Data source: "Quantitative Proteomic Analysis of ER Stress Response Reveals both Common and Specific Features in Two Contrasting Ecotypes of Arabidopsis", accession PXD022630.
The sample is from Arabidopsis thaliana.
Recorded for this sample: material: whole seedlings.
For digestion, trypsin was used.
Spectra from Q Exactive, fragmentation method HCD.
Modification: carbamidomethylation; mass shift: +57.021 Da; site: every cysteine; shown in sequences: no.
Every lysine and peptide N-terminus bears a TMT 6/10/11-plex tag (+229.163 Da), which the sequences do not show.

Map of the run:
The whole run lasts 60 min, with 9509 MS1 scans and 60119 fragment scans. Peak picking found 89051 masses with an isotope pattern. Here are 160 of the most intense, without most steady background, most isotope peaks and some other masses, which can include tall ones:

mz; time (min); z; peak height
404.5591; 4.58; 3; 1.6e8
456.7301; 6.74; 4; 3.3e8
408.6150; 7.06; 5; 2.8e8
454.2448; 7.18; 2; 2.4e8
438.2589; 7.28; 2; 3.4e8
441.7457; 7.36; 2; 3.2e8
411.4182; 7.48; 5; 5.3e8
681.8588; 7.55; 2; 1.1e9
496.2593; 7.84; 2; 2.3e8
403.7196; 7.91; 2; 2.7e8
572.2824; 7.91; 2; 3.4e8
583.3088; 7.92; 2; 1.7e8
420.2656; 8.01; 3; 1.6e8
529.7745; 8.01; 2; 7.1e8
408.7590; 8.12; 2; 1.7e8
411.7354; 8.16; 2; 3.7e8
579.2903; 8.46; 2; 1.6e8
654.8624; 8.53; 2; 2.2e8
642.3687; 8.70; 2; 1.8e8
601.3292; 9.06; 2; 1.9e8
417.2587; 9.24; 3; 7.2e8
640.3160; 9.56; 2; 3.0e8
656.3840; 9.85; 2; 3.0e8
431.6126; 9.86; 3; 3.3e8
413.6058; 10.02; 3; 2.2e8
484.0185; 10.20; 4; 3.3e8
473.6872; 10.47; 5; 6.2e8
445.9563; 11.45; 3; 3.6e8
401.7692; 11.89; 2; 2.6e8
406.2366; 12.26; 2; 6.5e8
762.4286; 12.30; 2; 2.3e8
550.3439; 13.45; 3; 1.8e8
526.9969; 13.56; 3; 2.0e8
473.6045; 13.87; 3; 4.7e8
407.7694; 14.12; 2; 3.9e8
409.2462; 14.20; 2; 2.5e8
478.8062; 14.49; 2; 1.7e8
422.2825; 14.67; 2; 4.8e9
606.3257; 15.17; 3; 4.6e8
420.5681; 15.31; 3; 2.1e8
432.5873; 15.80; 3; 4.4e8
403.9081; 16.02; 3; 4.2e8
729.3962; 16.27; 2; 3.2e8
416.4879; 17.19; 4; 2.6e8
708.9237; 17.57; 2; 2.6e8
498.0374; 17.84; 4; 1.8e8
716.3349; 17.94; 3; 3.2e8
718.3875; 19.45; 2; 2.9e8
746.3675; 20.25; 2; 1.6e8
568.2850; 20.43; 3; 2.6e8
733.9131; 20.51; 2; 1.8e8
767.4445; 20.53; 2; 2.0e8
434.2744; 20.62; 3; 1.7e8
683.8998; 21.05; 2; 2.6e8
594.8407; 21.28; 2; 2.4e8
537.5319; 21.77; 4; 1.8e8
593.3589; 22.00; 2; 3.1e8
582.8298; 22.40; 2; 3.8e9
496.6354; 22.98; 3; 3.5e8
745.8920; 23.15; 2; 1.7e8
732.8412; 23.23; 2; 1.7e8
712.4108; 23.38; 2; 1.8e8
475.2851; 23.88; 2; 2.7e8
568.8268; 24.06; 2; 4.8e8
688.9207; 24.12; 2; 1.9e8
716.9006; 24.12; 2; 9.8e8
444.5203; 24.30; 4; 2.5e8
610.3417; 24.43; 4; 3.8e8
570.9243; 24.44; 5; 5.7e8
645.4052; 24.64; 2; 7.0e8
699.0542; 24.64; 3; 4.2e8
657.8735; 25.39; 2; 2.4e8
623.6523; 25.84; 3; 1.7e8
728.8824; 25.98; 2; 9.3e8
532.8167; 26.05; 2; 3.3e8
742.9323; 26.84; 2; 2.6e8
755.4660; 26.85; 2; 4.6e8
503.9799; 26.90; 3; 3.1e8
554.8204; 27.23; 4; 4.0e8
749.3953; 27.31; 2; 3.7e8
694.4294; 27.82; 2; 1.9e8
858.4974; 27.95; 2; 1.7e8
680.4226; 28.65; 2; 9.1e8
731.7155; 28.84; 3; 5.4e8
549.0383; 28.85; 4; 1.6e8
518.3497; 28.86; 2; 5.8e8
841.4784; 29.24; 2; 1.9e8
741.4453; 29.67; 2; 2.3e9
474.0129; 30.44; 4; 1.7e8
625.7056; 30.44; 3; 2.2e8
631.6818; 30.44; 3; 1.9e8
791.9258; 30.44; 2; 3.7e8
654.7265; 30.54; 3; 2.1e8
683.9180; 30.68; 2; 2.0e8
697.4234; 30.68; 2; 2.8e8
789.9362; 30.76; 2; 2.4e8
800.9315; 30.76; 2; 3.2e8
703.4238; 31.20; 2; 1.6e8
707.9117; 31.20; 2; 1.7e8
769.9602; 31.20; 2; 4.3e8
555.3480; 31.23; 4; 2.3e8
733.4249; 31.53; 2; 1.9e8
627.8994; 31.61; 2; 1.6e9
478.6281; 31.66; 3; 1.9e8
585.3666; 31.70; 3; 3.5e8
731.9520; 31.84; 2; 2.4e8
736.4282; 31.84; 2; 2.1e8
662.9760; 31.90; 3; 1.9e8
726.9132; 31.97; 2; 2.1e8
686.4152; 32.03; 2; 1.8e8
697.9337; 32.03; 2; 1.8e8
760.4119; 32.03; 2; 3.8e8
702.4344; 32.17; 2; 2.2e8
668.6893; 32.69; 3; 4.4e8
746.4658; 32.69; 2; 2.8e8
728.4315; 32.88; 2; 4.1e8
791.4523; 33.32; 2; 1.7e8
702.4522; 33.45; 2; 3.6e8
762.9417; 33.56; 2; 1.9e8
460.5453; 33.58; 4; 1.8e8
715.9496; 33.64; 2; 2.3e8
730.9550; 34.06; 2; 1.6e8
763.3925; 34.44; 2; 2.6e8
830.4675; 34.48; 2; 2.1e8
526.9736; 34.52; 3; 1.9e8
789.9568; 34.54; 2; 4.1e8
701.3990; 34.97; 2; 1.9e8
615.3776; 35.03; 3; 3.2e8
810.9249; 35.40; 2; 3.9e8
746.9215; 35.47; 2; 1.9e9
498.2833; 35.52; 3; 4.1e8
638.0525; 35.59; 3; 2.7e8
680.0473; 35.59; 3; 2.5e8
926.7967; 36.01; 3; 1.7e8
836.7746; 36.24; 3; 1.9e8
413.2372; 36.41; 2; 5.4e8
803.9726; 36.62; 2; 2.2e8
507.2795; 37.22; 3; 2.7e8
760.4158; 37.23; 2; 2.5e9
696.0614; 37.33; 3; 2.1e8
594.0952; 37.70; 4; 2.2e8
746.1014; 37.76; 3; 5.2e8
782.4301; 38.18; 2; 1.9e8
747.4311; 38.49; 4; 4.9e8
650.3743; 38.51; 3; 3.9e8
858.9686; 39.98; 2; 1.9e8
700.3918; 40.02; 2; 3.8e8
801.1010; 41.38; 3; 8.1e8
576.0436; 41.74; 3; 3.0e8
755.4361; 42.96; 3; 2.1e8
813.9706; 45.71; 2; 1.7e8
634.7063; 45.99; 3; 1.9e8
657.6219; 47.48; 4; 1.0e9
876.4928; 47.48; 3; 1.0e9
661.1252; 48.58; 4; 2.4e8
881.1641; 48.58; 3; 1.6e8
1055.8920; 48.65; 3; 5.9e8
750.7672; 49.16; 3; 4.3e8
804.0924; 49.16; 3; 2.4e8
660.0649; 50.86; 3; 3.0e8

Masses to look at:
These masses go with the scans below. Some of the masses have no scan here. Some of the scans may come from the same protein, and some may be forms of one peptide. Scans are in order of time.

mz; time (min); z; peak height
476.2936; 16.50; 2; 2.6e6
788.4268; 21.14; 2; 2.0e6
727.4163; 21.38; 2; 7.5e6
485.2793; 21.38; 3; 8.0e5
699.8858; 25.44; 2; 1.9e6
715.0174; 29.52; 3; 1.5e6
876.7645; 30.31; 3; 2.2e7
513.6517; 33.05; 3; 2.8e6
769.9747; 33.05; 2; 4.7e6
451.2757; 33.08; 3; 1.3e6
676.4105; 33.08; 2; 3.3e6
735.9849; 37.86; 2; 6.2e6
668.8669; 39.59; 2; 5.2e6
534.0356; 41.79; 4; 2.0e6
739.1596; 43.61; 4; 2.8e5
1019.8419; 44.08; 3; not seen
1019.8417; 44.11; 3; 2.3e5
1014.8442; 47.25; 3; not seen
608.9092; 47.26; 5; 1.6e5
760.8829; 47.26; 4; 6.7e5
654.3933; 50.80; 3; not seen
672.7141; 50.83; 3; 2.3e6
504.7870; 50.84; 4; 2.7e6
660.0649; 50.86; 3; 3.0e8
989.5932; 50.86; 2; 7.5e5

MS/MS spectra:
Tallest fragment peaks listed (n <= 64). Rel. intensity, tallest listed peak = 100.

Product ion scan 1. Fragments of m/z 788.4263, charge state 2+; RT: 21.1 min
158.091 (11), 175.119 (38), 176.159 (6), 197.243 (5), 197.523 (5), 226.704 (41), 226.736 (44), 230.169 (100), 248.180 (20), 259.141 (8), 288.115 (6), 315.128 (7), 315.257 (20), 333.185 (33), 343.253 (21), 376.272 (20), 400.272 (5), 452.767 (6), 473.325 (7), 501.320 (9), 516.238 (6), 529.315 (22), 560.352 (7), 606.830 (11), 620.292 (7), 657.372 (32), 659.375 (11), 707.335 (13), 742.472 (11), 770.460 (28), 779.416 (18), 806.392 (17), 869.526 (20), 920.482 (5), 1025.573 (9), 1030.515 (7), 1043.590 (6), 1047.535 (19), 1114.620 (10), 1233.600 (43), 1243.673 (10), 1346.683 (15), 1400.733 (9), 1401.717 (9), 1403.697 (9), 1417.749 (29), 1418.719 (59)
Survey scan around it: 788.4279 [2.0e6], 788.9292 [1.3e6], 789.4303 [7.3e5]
Assignments: 175.119 = y1 | 333.185 = y3 | 620.292 = y6 | 707.335 = y7 | 806.392 = y8 | 1047.535 = y10 | 1233.600 = y12 | 343.253 = b1 | 400.272 = b2 | 529.315 = b3 | 657.372 = b4 | 770.460 = b5 | 869.526 = b6 | 1043.590 = b8 | 1114.620 = b9 | 1243.673 = b10 | 1401.717 = b12 | 158.091 = y1-NH3 | 259.141 = y2-NH3 | 516.238 = y5-NH3 | 1030.515 = y10-NH3 | 1025.573 = b8-H2O | 315.257 = a1 | 501.320 = a3 | 742.472 = a5 | 779.416 = precursor-H2O 2+ | 288.115 = internal SAE | 315.128 = internal GEQ | 230.169 = tag ion
Peptide candidates: {"LGEQLVSSAEGTR": 0.99}
Protein: Dynamin-2B (DRP2B, Q9LQ55)

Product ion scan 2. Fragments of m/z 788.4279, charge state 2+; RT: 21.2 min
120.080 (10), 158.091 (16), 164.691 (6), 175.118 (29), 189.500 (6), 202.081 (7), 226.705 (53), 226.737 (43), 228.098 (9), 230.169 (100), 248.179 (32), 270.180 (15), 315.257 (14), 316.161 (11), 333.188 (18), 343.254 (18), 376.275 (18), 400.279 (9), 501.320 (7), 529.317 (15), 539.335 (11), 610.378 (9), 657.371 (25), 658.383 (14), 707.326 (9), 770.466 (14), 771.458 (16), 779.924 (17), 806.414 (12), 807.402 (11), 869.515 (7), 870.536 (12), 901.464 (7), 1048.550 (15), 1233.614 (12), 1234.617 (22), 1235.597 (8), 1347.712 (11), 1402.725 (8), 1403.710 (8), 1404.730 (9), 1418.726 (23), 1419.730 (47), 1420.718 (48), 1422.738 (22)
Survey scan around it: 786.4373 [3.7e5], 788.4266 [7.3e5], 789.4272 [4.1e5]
Same precursor as scan 1 and at about the same time. Recurring here: that scan's b3, b4, b5, b6, y1, y3, y7 and y12.
Assignments: 175.118 = y1 | 333.188 = y3 | 707.326 = y7 | 806.414 = y8 | 1233.614 = y12 | 343.254 = b1 | 400.279 = b2 | 529.317 = b3 | 657.371 = b4 | 770.466 = b5 | 869.515 = b6 | 158.091 = y1-NH3 | 316.161 = y3-NH3 | 901.464 = y9-H2O | 315.257 = a1 | 501.320 = a3 | 779.924 = precursor-NH3 2+ | 230.169 = tag ion | 658.383 = b4 M+1
Peptide candidates: {"LGEQLVSSAEGTR": 0.99}
Protein: Dynamin-2B (DRP2B, Q9LQ55)

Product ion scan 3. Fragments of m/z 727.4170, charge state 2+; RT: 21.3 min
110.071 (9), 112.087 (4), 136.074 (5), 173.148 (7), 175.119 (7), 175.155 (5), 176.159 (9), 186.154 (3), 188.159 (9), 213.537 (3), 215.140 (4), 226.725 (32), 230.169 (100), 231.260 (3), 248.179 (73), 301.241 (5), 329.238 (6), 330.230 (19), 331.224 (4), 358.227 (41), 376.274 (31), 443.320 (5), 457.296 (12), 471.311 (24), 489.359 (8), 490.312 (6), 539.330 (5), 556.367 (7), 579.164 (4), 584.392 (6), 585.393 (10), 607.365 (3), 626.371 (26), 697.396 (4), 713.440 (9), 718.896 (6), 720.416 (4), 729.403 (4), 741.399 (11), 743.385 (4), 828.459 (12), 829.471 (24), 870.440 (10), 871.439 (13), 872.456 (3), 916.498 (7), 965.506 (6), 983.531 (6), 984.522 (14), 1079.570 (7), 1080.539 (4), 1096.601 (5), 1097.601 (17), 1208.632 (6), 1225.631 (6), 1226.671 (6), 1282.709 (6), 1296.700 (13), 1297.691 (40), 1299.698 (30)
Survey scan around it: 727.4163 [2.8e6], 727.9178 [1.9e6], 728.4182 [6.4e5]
Assignments: 376.274 = y1 | 539.330 = y2 | 626.371 = y3 | 741.399 = y4 | 870.440 = y5 | 983.531 = y6 | 1096.601 = y7 | 358.227 = b1 | 471.311 = b2 | 584.392 = b3 | 713.440 = b4 | 828.459 = b5 | 965.506 = y6-H2O | 1079.570 = y7-NH3 | 330.230 = a1 | 443.320 = a2 | 718.896 = precursor-NH3 2+ | 136.074 = Y immonium | 230.169 = tag ion
Peptide candidates: {"QLLEDSYK": 0.99}
Protein: Serpin-ZX (At1g47710, Q9S7T8)

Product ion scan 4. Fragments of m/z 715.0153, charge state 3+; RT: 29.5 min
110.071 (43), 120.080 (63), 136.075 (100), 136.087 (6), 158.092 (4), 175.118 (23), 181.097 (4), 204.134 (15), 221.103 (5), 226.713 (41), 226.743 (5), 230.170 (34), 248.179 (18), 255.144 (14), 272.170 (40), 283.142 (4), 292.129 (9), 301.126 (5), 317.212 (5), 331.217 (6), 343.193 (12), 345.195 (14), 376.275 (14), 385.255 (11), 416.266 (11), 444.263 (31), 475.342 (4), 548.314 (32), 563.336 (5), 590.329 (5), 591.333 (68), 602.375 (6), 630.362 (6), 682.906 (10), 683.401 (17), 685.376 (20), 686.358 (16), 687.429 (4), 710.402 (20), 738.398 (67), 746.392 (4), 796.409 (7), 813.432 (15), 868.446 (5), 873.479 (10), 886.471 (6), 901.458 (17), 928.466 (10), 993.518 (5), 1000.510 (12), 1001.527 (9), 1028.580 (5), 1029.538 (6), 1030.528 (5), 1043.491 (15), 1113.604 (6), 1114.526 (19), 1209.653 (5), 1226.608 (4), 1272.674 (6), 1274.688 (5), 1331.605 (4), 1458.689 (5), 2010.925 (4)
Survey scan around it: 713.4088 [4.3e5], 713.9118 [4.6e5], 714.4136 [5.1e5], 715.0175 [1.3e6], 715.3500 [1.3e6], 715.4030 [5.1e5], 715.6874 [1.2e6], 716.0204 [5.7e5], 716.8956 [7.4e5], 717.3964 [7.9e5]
Assignments: 175.118 = y1 | 272.170 = y2 | 385.255 = y3 | 548.314 = y4 | 685.376 = y5 | 343.193 = y5 2+ | 813.432 = y6 | 928.466 = y7 | 1043.491 = y8 | 1114.526 = y9 | 345.195 = b1 | 444.263 = b2 | 591.333 = b3 | 738.398 = b4 | 901.458 = b5 | 1029.538 = b6 | 1458.689 = b10 | 158.092 = y1-NH3 | 255.144 = y2-NH3 | 796.409 = y6-NH3 | 416.266 = a2 | 563.336 = a3 | 710.402 = a4 | 873.479 = a5 | 1001.527 = a6 | 292.129 = internal YQ | 301.126 = internal HY | 110.071 = H immonium | 120.080 = F immonium | 136.075 = Y immonium | 230.170 = tag ion | 1030.528 = b6 M+1
Peptide candidates: {"DVFFYQADDQHYIPR": 0.99}
Protein: Tubulin gamma-2 chain (TUBG2, P38558) (or a close relative)

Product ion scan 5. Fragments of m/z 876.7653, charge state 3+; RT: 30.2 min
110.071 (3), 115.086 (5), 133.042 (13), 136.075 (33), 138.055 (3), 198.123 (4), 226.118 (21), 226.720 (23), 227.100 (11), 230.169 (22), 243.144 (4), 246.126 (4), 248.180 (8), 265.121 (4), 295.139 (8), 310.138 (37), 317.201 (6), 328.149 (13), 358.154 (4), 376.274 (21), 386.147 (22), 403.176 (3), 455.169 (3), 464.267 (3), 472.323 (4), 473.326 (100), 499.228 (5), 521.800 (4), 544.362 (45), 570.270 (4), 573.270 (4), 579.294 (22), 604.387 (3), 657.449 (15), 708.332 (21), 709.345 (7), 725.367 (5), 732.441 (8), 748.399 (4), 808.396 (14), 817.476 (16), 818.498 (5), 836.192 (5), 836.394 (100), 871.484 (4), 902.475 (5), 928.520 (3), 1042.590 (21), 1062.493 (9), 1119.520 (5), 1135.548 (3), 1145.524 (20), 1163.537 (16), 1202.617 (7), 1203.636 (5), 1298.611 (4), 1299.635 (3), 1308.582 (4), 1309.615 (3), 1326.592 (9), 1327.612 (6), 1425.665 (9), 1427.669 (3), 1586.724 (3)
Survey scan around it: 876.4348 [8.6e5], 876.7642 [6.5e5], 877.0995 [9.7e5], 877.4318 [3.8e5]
Assignments: nothing assigned
Peptide candidates: unidentified
Part of the spectrum fits: SFDEQPETYVCPQCIAPK, 3+, precursor 876.43. Ions: 376.274 = y1 | 464.267 = b2 | 473.326 = y2 | 544.362 = y3 | 579.294 = b3 | 657.449 = y4 | 708.332 = b4 | 817.476 = y5 | 836.394 = b5 | 1042.590 = y7 | 1062.493 = b7 | 1163.537 = b8 | 1202.617 = y8 | 1326.592 = b9 | 1425.665 = b10

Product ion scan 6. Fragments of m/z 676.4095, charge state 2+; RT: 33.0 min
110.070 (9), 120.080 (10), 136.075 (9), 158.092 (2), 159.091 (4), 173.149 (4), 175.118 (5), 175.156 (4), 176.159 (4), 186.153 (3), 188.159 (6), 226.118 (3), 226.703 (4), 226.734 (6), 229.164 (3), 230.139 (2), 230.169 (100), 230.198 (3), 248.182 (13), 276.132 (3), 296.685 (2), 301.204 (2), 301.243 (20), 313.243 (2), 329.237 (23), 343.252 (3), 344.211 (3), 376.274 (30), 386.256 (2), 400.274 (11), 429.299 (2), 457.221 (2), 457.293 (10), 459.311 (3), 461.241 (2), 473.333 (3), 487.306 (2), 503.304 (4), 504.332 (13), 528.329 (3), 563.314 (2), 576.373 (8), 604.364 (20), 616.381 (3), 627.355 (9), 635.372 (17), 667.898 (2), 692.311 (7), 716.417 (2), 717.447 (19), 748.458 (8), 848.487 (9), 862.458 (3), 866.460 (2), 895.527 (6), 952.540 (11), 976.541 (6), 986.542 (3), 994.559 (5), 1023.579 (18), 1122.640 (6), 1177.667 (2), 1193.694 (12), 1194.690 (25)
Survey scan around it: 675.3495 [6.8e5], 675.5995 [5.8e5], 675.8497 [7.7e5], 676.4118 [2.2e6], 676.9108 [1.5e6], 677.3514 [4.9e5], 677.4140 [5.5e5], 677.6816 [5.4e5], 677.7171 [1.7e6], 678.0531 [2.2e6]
Assignments: 376.274 = y1 | 504.332 = y2 | 635.372 = y3 | 748.458 = y4 | 895.527 = y5 | 952.540 = y6 | 1023.579 = y7 | 329.237 = b1 | 400.274 = b2 | 457.293 = b3 | 604.364 = b4 | 717.447 = b5 | 848.487 = b6 | 976.541 = b7 | 487.306 = y2-NH3 | 301.243 = a1 | 429.299 = a3 | 576.373 = a4 | 667.898 = precursor-NH3 2+ | 276.132 = internal AGF | 120.080 = F immonium | 230.169 = tag ion
Peptide candidates: {"VAGFLMQK": 0.99}
Protein: Phosphoglycerate kinase 3, cytosolic (PGK3, Q9SAJ4)

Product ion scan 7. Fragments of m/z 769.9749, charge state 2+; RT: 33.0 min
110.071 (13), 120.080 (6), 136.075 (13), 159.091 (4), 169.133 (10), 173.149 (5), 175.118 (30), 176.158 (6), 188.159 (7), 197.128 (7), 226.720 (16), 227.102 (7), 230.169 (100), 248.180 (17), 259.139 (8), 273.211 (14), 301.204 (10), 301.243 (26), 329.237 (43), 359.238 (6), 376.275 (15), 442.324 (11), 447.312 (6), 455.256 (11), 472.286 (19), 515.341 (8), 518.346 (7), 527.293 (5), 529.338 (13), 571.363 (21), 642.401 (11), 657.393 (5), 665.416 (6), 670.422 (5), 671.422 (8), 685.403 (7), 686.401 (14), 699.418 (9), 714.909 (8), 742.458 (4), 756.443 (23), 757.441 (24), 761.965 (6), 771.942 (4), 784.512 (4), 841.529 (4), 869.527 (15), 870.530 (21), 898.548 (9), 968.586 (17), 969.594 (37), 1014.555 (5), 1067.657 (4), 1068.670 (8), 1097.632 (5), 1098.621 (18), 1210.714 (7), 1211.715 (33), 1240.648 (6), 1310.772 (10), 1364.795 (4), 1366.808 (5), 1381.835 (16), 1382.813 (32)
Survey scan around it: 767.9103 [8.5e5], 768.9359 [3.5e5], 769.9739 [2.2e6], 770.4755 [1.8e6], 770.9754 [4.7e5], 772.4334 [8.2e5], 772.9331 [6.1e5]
Assignments: 175.118 = y1 | 472.286 = y4 | 670.422 = y6 | 1097.632 = y10 | 1210.714 = y11 | 329.237 = b1 | 442.324 = b2 | 571.363 = b3 | 642.401 = b4 | 756.443 = b5 | 869.527 = b6 | 968.586 = b7 | 1067.657 = b8 | 259.139 = y2-NH3 | 455.256 = y4-NH3 | 301.243 = a1 | 841.529 = a6 | 230.169 = tag ion
Peptide candidates: {"VIEANIVVPVTR": 0.99}
Protein: Uncharacterized protein At4g28440 (At4g28440, O49453)

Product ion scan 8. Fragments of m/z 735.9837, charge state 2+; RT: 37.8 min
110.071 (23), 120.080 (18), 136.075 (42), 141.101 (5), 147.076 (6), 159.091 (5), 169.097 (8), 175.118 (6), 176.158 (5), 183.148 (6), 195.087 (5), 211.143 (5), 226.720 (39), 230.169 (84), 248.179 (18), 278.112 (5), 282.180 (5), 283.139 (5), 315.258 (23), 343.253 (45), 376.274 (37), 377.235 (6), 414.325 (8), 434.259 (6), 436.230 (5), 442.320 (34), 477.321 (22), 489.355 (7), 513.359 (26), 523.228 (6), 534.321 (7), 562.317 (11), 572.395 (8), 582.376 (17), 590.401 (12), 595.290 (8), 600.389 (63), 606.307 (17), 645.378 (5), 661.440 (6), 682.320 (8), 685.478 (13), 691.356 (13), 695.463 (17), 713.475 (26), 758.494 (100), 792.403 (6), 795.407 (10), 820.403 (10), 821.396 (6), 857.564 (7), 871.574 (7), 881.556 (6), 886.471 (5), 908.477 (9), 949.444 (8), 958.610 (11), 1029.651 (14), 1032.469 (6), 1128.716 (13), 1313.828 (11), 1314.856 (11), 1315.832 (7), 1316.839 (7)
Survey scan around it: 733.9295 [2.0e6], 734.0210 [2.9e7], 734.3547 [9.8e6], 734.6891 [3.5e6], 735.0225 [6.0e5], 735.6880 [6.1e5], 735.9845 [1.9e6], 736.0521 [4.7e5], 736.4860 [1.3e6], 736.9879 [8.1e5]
Assignments: 376.274 = y1 | 477.321 = y2 | 590.401 = y3 | 661.440 = y4 | 758.494 = y5 | 871.574 = y6 | 958.610 = y7 | 1029.651 = y8 | 1128.716 = y9 | 343.253 = b1 | 442.320 = b2 | 513.359 = b3 | 600.389 = b4 | 713.475 = b5 | 881.556 = b7 | 572.395 = y3-H2O | 582.376 = b4-H2O | 695.463 = b5-H2O | 315.258 = a1 | 414.325 = a2 | 685.478 = a5 | 141.101 = internal PA-CO | 169.097 = internal PA | 183.148 = internal IP-CO | 211.143 = internal IP | 282.180 = internal IPA | 230.169 = tag ion
Peptide candidates: {"LVASIPALTK": 0.99}
Protein: Ribosome-recycling factor, chloroplastic (At3g01800, Q6NQM0)

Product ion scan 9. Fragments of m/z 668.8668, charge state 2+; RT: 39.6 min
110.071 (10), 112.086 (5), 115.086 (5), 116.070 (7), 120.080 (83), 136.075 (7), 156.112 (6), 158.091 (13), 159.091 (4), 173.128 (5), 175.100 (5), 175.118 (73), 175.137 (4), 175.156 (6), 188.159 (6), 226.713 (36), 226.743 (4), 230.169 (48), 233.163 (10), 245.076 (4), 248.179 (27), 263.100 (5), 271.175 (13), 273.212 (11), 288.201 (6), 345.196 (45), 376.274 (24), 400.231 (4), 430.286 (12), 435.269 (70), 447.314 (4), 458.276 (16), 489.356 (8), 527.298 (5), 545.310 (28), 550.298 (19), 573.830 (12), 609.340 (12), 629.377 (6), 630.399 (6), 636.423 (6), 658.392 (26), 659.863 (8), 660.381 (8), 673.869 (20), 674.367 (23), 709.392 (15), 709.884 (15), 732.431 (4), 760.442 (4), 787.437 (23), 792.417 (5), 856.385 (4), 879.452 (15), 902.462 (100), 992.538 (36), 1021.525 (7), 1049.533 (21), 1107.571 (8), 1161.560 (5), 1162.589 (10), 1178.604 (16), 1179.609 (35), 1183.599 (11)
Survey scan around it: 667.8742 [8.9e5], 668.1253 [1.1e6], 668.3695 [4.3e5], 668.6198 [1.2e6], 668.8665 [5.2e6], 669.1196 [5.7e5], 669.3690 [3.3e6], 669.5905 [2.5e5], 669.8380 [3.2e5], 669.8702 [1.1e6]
Assignments: 175.118 = y1 | 288.201 = y2 | 435.269 = y3 | 550.298 = y4 | 792.417 = y6 | 879.452 = y7 | 992.538 = y8 | 345.196 = b1 | 458.276 = b2 | 545.310 = b3 | 658.392 = b4 | 787.437 = b5 | 902.462 = b6 | 1049.533 = b7 | 158.091 = y1-NH3 | 271.175 = y2-NH3 | 527.298 = b3-H2O | 430.286 = a2 | 630.399 = a4 | 1021.525 = a7 | 659.863 = precursor-H2O 2+ | 245.076 = internal ED | 263.100 = internal DF | 112.086 = R-NH3 immonium | 120.080 = F immonium | 230.169 = tag ion | 159.091 = y1-NH3 M+1
Peptide candidates: {"DISLEDFIR": 0.99}
Protein: FAD-dependent oxidoreductase domain-containing protein 1 (MJE7.7, Q9LV69)

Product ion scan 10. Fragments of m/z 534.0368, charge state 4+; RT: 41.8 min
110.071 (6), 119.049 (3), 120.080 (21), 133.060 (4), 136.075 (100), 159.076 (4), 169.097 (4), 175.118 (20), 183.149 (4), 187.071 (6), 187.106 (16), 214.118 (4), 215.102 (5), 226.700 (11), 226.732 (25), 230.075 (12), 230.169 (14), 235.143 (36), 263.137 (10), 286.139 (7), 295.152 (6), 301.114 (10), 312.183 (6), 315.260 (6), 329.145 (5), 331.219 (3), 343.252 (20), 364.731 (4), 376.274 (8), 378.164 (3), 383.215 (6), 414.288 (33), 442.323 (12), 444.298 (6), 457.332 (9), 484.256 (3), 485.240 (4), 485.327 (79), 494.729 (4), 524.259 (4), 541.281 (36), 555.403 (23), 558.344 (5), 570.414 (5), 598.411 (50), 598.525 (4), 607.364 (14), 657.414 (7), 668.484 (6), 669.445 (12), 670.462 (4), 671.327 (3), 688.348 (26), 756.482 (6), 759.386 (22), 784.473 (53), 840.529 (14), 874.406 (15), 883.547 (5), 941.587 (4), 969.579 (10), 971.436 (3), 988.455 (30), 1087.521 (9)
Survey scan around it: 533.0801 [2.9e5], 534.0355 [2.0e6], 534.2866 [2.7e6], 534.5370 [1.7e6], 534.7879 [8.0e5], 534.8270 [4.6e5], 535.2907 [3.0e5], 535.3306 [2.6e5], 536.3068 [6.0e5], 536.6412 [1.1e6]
Assignments: 175.118 = y1 | 383.215 = y3 | 484.256 = y4 | 541.281 = y5 | 688.348 = y6 | 759.386 = y7 | 874.406 = y8 | 988.455 = y9 | 494.729 = y9 2+ | 1087.521 = y10 | 343.252 = b1 | 414.288 = b2 | 485.327 = b3 | 598.411 = b4 | 669.445 = b5 | 784.473 = b6 | 883.547 = b7 | 295.152 = y2-NH3 | 524.259 = y5-NH3 | 671.327 = y6-NH3 | 971.436 = y9-NH3 | 315.260 = a1 | 457.332 = a3 | 570.414 = a4 | 756.482 = a6 | 159.076 = internal GT | 187.071 = internal AD | 187.106 = internal DV-CO | 214.118 = internal VN | 215.102 = internal DV | 230.075 = internal ND | 235.143 = internal VY-CO | 263.137 = internal VY | 286.139 = internal ADV | 301.114 = internal NDA | 329.145 = internal VND | 378.164 = internal DVY | 110.071 = H immonium | 120.080 = F immonium | 136.075 = Y immonium | 230.169 = tag ion
Peptide candidates: {"LAALADVYVNDAFGTAHR": 0.99}
Protein: Phosphoglycerate kinase 3, cytosolic (PGK3, Q9SAJ4)

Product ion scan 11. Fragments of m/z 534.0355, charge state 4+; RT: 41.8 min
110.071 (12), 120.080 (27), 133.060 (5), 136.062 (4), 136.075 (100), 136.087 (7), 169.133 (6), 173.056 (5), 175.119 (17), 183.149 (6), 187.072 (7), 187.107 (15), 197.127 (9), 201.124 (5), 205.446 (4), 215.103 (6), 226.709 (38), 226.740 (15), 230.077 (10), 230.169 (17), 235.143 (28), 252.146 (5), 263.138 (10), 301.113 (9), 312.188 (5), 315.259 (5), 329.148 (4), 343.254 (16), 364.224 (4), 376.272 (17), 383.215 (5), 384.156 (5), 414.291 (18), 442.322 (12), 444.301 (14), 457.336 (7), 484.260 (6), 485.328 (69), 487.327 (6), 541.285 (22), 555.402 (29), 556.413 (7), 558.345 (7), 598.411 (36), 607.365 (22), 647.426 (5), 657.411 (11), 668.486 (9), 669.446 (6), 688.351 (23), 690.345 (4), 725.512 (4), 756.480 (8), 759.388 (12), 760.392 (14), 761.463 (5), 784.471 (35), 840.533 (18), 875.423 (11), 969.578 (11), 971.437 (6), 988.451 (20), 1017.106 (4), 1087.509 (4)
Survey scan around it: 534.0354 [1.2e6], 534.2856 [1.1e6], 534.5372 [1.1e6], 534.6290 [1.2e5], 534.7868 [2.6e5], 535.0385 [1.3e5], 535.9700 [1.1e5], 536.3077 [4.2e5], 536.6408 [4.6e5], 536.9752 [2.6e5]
Same precursor as scan 10 and at about the same time. Shared peaks include that scan's b6, y1, y3, y4, y5, y6, y7 and y9.
Assignments: 175.119 = y1 | 383.215 = y3 | 484.260 = y4 | 541.285 = y5 | 688.351 = y6 | 759.388 = y7 | 988.451 = y9 | 343.254 = b1 | 414.291 = b2 | 485.328 = b3 | 598.411 = b4 | 669.446 = b5 | 784.471 = b6 | 971.437 = y9-NH3 | 315.259 = a1 | 457.336 = a3 | 756.480 = a6 | 187.072 = internal AD | 187.107 = internal DV-CO | 215.103 = internal DV | 230.077 = internal ND | 235.143 = internal VY-CO | 263.138 = internal VY | 301.113 = internal NDA | 329.148 = internal VND | 110.071 = H immonium | 120.080 = F immonium | 136.075 = Y immonium | 230.169 = tag ion
Peptide candidates: {"LAALADVYVNDAFGTAHR": 0.99}
Protein: Phosphoglycerate kinase 3, cytosolic (PGK3, Q9SAJ4)

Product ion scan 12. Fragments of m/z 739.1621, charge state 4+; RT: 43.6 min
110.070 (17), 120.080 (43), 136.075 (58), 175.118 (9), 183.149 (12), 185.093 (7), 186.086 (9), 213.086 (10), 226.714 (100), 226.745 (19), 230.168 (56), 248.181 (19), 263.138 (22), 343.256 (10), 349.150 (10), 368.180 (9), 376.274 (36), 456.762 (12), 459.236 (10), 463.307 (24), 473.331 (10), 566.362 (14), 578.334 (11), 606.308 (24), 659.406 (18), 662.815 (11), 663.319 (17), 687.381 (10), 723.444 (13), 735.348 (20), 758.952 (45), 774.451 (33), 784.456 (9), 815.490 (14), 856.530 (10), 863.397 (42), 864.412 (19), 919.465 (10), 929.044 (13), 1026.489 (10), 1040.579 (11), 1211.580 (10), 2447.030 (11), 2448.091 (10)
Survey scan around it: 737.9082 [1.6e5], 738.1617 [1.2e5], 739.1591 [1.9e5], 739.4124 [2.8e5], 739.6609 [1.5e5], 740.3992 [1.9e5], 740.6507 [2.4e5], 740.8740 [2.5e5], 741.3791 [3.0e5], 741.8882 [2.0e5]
Assignments: 376.274 = y1 | 463.307 = y2 | 578.334 = y3 | 774.451 = y5 | 566.362 = y6 2+ | 659.406 = y8 2+ | 723.444 = y9 2+ | 758.952 = y10 2+ | 815.490 = y11 2+ | 929.044 = y13 2+ | 459.236 = b2 | 606.308 = b3 | 735.348 = b4 | 863.397 = b5 | 1026.489 = b6 | 186.086 = internal AN | 349.150 = internal YAN | 120.080 = F immonium | 136.075 = Y immonium | 230.168 = tag ion | 864.412 = b5 M+1
Peptide candidates: {"DNFEQYANLLAQSVKPVDSK": 0.90}
Protein: C2 and GRAM domain-containing protein At1g03370 (At1g03370, Q9ZVT9)

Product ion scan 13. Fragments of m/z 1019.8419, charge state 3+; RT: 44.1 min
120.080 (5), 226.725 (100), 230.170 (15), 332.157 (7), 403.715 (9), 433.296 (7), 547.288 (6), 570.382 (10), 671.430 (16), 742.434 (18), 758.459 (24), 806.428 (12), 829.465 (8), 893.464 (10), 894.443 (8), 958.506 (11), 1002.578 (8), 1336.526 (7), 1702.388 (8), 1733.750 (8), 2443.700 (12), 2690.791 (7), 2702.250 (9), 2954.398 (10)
Assignments: 433.296 = y2 | 806.428 = y5 | 403.715 = y5 2+ | 893.464 = y6 | 570.382 = b4 | 671.430 = b5 | 758.459 = b6 | 1002.578 = b8 | 742.434 = y5-CH4SO | 829.465 = y6-CH4SO | 958.506 = y7-CH4SO | 332.157 = internal SPF | 120.080 = F immonium | 230.170 = tag ion
Peptide candidates: {"GLGLTSPFSGEEGLTEMVESPEM[+15.9949]GK with an M+1 precursor": 0.90}
Protein: Serpin-ZX (At1g47710, Q9S7T8)

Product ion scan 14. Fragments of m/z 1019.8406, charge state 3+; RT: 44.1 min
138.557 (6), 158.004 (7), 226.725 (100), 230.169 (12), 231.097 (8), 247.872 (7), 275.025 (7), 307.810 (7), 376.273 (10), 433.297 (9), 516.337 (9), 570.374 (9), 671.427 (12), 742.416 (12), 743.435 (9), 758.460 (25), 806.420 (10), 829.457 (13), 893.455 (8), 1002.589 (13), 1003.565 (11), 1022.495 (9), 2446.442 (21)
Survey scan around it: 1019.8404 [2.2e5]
Assignments: 376.273 = y1 | 433.297 = y2 | 806.420 = y5 | 893.455 = y6 | 1022.495 = y7 | 570.374 = b4 | 671.427 = b5 | 758.460 = b6 | 1002.589 = b8 | 516.337 = y3-CH4SO | 742.416 = y5-CH4SO | 829.457 = y6-CH4SO | 230.169 = tag ion
Peptide candidates: {"GLGLTSPFSGEEGLTEMVESPEM[+15.9949]GK with an M+1 precursor": 0.90}
Protein: Serpin-ZX (At1g47710, Q9S7T8)

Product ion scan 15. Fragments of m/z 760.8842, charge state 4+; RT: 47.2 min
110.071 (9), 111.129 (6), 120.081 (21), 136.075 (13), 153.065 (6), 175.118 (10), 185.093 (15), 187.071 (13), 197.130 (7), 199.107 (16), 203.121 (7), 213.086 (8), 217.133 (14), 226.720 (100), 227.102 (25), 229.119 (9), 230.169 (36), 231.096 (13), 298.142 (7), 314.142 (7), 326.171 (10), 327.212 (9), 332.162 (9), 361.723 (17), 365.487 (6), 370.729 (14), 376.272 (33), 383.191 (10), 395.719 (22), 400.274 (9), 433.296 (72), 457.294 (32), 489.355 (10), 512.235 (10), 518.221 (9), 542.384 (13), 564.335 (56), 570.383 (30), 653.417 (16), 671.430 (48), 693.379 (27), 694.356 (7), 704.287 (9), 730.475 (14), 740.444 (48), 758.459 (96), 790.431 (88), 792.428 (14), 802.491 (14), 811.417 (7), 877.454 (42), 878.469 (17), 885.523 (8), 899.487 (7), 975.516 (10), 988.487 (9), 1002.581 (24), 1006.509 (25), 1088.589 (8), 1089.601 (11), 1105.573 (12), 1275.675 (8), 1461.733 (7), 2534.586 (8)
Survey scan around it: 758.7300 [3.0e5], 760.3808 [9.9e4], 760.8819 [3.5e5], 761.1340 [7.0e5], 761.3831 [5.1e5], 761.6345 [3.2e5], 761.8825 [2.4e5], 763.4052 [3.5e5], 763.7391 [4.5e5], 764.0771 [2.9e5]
Assignments: 376.272 = y1 | 433.296 = y2 | 564.335 = y3 | 693.379 = y4 | 790.431 = y5 | 395.719 = y5 2+ | 877.454 = y6 | 1006.509 = y7 | 1105.573 = y8 | 400.274 = b2 | 457.294 = b3 | 570.383 = b4 | 671.430 = b5 | 758.459 = b6 | 1002.581 = b8 | 1089.601 = b9 | 1275.675 = b11 | 1461.733 = b13 | 988.487 = y7-H2O | 653.417 = b5-H2O | 740.444 = b6-H2O | 542.384 = a4 | 185.093 = internal SP | 187.071 = internal GE | 199.107 = internal PE-CO | 213.086 = internal TE-H2O | 227.102 = internal PE | 229.119 = internal VE | 231.096 = internal TE | 332.162 = internal SPF | 518.221 = internal PFSGE | 120.081 = F immonium | 230.169 = tag ion | 878.469 = y6 M+1
Peptide candidates: {"GLGLTSPFSGEEGLTEMVESPEMGK": 0.99}
Protein: Serpin-ZX (At1g47710, Q9S7T8)

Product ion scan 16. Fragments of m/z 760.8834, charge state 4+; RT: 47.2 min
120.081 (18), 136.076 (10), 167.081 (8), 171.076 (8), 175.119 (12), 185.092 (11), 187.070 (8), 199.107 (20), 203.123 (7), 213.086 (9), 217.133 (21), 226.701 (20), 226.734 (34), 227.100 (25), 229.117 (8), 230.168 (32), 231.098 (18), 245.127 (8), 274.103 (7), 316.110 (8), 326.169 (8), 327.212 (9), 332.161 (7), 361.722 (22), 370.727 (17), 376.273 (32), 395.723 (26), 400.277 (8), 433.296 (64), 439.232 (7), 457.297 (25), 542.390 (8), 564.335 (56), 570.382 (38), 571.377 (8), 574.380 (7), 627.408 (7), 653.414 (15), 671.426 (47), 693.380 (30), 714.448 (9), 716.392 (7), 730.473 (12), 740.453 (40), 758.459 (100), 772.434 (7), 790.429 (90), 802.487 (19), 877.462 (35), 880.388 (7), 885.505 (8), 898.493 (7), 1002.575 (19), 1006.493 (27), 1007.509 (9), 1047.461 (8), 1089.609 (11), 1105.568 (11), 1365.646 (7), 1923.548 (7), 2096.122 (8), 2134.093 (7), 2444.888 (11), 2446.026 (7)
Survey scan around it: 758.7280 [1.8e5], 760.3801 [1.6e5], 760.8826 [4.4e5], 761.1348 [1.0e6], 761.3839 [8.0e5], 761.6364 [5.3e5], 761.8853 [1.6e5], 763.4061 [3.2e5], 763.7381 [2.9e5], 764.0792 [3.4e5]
The same precursor as scan 15 and at about the same time. Recurring here: that scan's y2, y3, y4, y5, y5 2+, y6, y7 and y8.
Assignments: 376.273 = y1 | 433.296 = y2 | 564.335 = y3 | 693.380 = y4 | 790.429 = y5 | 395.723 = y5 2+ | 877.462 = y6 | 439.232 = y6 2+ | 1006.493 = y7 | 1105.568 = y8 | 1365.646 = y10 | 400.277 = b2 | 457.297 = b3 | 570.382 = b4 | 671.426 = b5 | 758.459 = b6 | 1002.575 = b8 | 1089.609 = b9 | 653.414 = b5-H2O | 740.453 = b6-H2O | 542.390 = a4 | 730.473 = a6 | 167.081 = internal SP-H2O | 185.092 = internal SP | 187.070 = internal GE | 199.107 = internal PE-CO | 213.086 = internal TE-H2O | 217.133 = internal PF-CO | 227.100 = internal PE | 229.117 = internal VE | 231.098 = internal TE | 245.127 = internal PF | 274.103 = internal SGE | 316.110 = internal GEE | 332.161 = internal SPF | 120.081 = F immonium | 230.168 = tag ion | 571.377 = b4 M+1 | 1007.509 = y7 M+1
Peptide candidates: {"GLGLTSPFSGEEGLTEMVESPEMGK": 0.99}
Protein: Serpin-ZX (At1g47710, Q9S7T8)

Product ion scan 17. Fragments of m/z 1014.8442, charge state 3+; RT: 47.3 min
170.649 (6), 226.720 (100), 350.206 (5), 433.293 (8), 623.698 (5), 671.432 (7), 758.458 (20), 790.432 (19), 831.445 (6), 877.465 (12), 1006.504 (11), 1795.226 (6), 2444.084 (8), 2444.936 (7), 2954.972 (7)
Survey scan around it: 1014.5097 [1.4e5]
Assignments: 433.293 = y2 | 790.432 = y5 | 877.465 = y6 | 1006.504 = y7 | 671.432 = b5 | 758.458 = b6
Peptide candidates: {"GLGLTSPFSGEEGLTEMVESPEMGK with an M+2 precursor": 0.90}
Protein: Serpin-ZX (At1g47710, Q9S7T8)

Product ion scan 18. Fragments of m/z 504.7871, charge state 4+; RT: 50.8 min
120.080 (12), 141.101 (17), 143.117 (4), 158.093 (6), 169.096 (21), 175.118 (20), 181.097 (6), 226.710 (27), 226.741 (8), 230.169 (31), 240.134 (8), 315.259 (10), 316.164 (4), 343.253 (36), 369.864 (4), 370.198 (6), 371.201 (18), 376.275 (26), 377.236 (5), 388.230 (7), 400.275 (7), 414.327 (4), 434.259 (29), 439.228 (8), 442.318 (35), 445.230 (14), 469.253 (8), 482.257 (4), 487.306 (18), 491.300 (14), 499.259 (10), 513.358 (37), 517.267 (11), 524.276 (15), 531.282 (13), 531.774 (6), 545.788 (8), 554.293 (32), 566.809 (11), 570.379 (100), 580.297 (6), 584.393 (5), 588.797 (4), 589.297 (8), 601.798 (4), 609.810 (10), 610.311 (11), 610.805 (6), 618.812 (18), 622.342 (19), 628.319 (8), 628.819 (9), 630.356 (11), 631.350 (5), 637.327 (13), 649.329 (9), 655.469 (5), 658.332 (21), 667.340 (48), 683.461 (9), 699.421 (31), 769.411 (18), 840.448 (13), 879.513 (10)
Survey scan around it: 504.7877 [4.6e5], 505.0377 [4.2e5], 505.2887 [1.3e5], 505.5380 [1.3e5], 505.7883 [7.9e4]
Assignments: 175.118 = y1 | 388.230 = y3 | 517.267 = y4 | 630.356 = y5 | 618.812 = y11 2+ | 667.340 = y12 2+ | 343.253 = b1 | 442.318 = b2 | 513.358 = b3 | 570.379 = b4 | 683.461 = b5 | 158.093 = y1-NH3 | 371.201 = y3-NH3 | 499.259 = y4-H2O | 609.810 = y11-H2O 2+ | 658.332 = y12-H2O 2+ | 315.259 = a1 | 414.327 = a2 | 655.469 = a5 | 230.169 = tag ion | 610.311 = y11-H2O 2+ M+1 | 610.805 = y11-H2O 2+ M+2 | 631.350 = y5 M+1
Peptide candidates: {"LVAGLPEGGVLLLENVR + a calcium ion in place of two protons (+37.947 Da) (site open)": 0.90}
Protein: Phosphoglycerate kinase 3, cytosolic (PGK3, Q9SAJ4)

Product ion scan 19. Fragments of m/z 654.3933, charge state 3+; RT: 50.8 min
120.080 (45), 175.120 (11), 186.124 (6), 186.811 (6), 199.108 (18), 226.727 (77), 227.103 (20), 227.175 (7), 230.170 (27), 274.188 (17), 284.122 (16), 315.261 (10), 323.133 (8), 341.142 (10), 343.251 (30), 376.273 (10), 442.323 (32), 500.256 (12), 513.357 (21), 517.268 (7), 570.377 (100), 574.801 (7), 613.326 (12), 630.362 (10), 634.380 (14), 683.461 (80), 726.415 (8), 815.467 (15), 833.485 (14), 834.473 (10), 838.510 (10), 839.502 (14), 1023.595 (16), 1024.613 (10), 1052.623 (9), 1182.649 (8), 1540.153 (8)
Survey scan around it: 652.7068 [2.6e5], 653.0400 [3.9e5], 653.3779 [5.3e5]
Assignments: nothing assigned
Peptide candidates: no confident match

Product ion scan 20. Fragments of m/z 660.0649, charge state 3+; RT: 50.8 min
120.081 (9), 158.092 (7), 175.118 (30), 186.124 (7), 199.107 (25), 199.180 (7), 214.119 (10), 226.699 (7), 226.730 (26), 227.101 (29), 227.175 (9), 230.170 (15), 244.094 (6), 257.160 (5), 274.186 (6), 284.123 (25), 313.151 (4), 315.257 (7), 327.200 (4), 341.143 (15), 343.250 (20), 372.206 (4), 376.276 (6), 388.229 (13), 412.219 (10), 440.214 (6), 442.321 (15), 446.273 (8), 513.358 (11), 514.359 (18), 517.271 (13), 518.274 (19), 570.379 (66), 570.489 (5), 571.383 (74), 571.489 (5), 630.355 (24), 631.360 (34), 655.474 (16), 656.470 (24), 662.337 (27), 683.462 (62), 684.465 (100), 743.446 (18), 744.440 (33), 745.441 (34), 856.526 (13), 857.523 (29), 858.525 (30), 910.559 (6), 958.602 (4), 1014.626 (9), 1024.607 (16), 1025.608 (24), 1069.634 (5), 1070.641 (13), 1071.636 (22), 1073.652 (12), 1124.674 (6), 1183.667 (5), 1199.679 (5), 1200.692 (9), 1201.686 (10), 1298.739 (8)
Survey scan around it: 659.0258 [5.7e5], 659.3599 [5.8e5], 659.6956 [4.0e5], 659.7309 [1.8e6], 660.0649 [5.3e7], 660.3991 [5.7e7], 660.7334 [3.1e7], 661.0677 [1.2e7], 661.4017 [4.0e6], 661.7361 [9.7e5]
Relative to scan 18, this peptide measures about 37.95 Da lighter. Recurring here: that scan's b2, b3, b4, b5, y1, y3, y4 and y5.
Assignments: 175.118 = y1 | 274.186 = y2 | 388.229 = y3 | 517.271 = y4 | 630.355 = y5 | 743.446 = y6 | 856.526 = y7 | 1069.634 = y10 | 343.250 = b1 | 442.321 = b2 | 513.358 = b3 | 570.379 = b4 | 683.462 = b5 | 158.092 = y1-NH3 | 257.160 = y2-NH3 | 315.257 = a1 | 655.474 = a5 | 214.119 = internal GGV | 244.094 = internal EGG | 284.123 = internal PEG | 327.200 = internal GGVL | 341.143 = internal PEGG | 440.214 = internal PEGGV | 230.170 = tag ion
Peptide candidates: {"LVAGLPEGGVLLLENVR": 0.99}
Protein: Phosphoglycerate kinase 3, cytosolic (PGK3, Q9SAJ4)

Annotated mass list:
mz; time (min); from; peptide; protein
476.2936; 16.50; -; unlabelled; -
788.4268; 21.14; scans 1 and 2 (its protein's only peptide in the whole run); LGEQLVSSAEGTR; DRP2B (rests on one peptide)
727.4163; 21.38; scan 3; QLLEDSYK; At1g47710
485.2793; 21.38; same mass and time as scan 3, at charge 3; QLLEDSYK; At1g47710
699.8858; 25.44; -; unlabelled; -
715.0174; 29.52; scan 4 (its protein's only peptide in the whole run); DVFFYQADDQHYIPR; TUBG2 (or a close relative) (rests on one peptide)
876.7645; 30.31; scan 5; unlabelled; -
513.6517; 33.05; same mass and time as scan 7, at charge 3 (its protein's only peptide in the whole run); VIEANIVVPVTR; At4g28440 (rests on one peptide)
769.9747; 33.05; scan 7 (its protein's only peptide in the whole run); VIEANIVVPVTR; At4g28440 (rests on one peptide)
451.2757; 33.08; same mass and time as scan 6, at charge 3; VAGFLMQK; PGK3
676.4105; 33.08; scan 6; VAGFLMQK; PGK3
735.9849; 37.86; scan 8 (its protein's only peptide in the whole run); LVASIPALTK; Ribosome-recycling factor, chloroplastic (Q6NQM0) (rests on one peptide)
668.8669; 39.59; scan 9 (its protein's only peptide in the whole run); DISLEDFIR; MJE7.7 (rests on one peptide)
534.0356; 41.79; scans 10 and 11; LAALADVYVNDAFGTAHR; PGK3
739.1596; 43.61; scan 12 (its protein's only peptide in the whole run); DNFEQYANLLAQSVKPVDSK; At1g03370 (rests on one peptide)
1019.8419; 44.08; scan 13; GLGLTSPFSGEEGLTEMVESPEM[+15.9949]GK with an M+1 precursor; At1g47710
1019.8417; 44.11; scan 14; GLGLTSPFSGEEGLTEMVESPEM[+15.9949]GK with an M+1 precursor; At1g47710
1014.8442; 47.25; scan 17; GLGLTSPFSGEEGLTEMVESPEMGK with an M+2 precursor; At1g47710
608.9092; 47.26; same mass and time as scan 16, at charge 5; GLGLTSPFSGEEGLTEMVESPEMGK; At1g47710
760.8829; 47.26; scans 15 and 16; GLGLTSPFSGEEGLTEMVESPEMGK; At1g47710
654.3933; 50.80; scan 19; unlabelled; -
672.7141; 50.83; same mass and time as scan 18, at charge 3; LVAGLPEGGVLLLENVR with a calcium ion in place of two protons (+37.947 Da); the site is not settled; PGK3
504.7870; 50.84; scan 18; LVAGLPEGGVLLLENVR, carrying a calcium ion in place of two protons (+37.947 Da) at an undetermined site; PGK3
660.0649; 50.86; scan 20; LVAGLPEGGVLLLENVR; PGK3
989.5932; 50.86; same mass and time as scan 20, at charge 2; LVAGLPEGGVLLLENVR; PGK3

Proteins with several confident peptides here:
- Scans 3, 13, 14, 15, 16 and 17: 2 peptides of Serpin-ZX (At1g47710, Q9S7T8). These scans cover residues 112-119 and 294-318 of its 391 residues.
- Scans 6, 10, 11, 18 and 20: 3 peptides of Phosphoglycerate kinase 3, cytosolic (PGK3, Q9SAJ4). These scans cover residues 106-122, 138-155 and 171-178 of its 401 residues.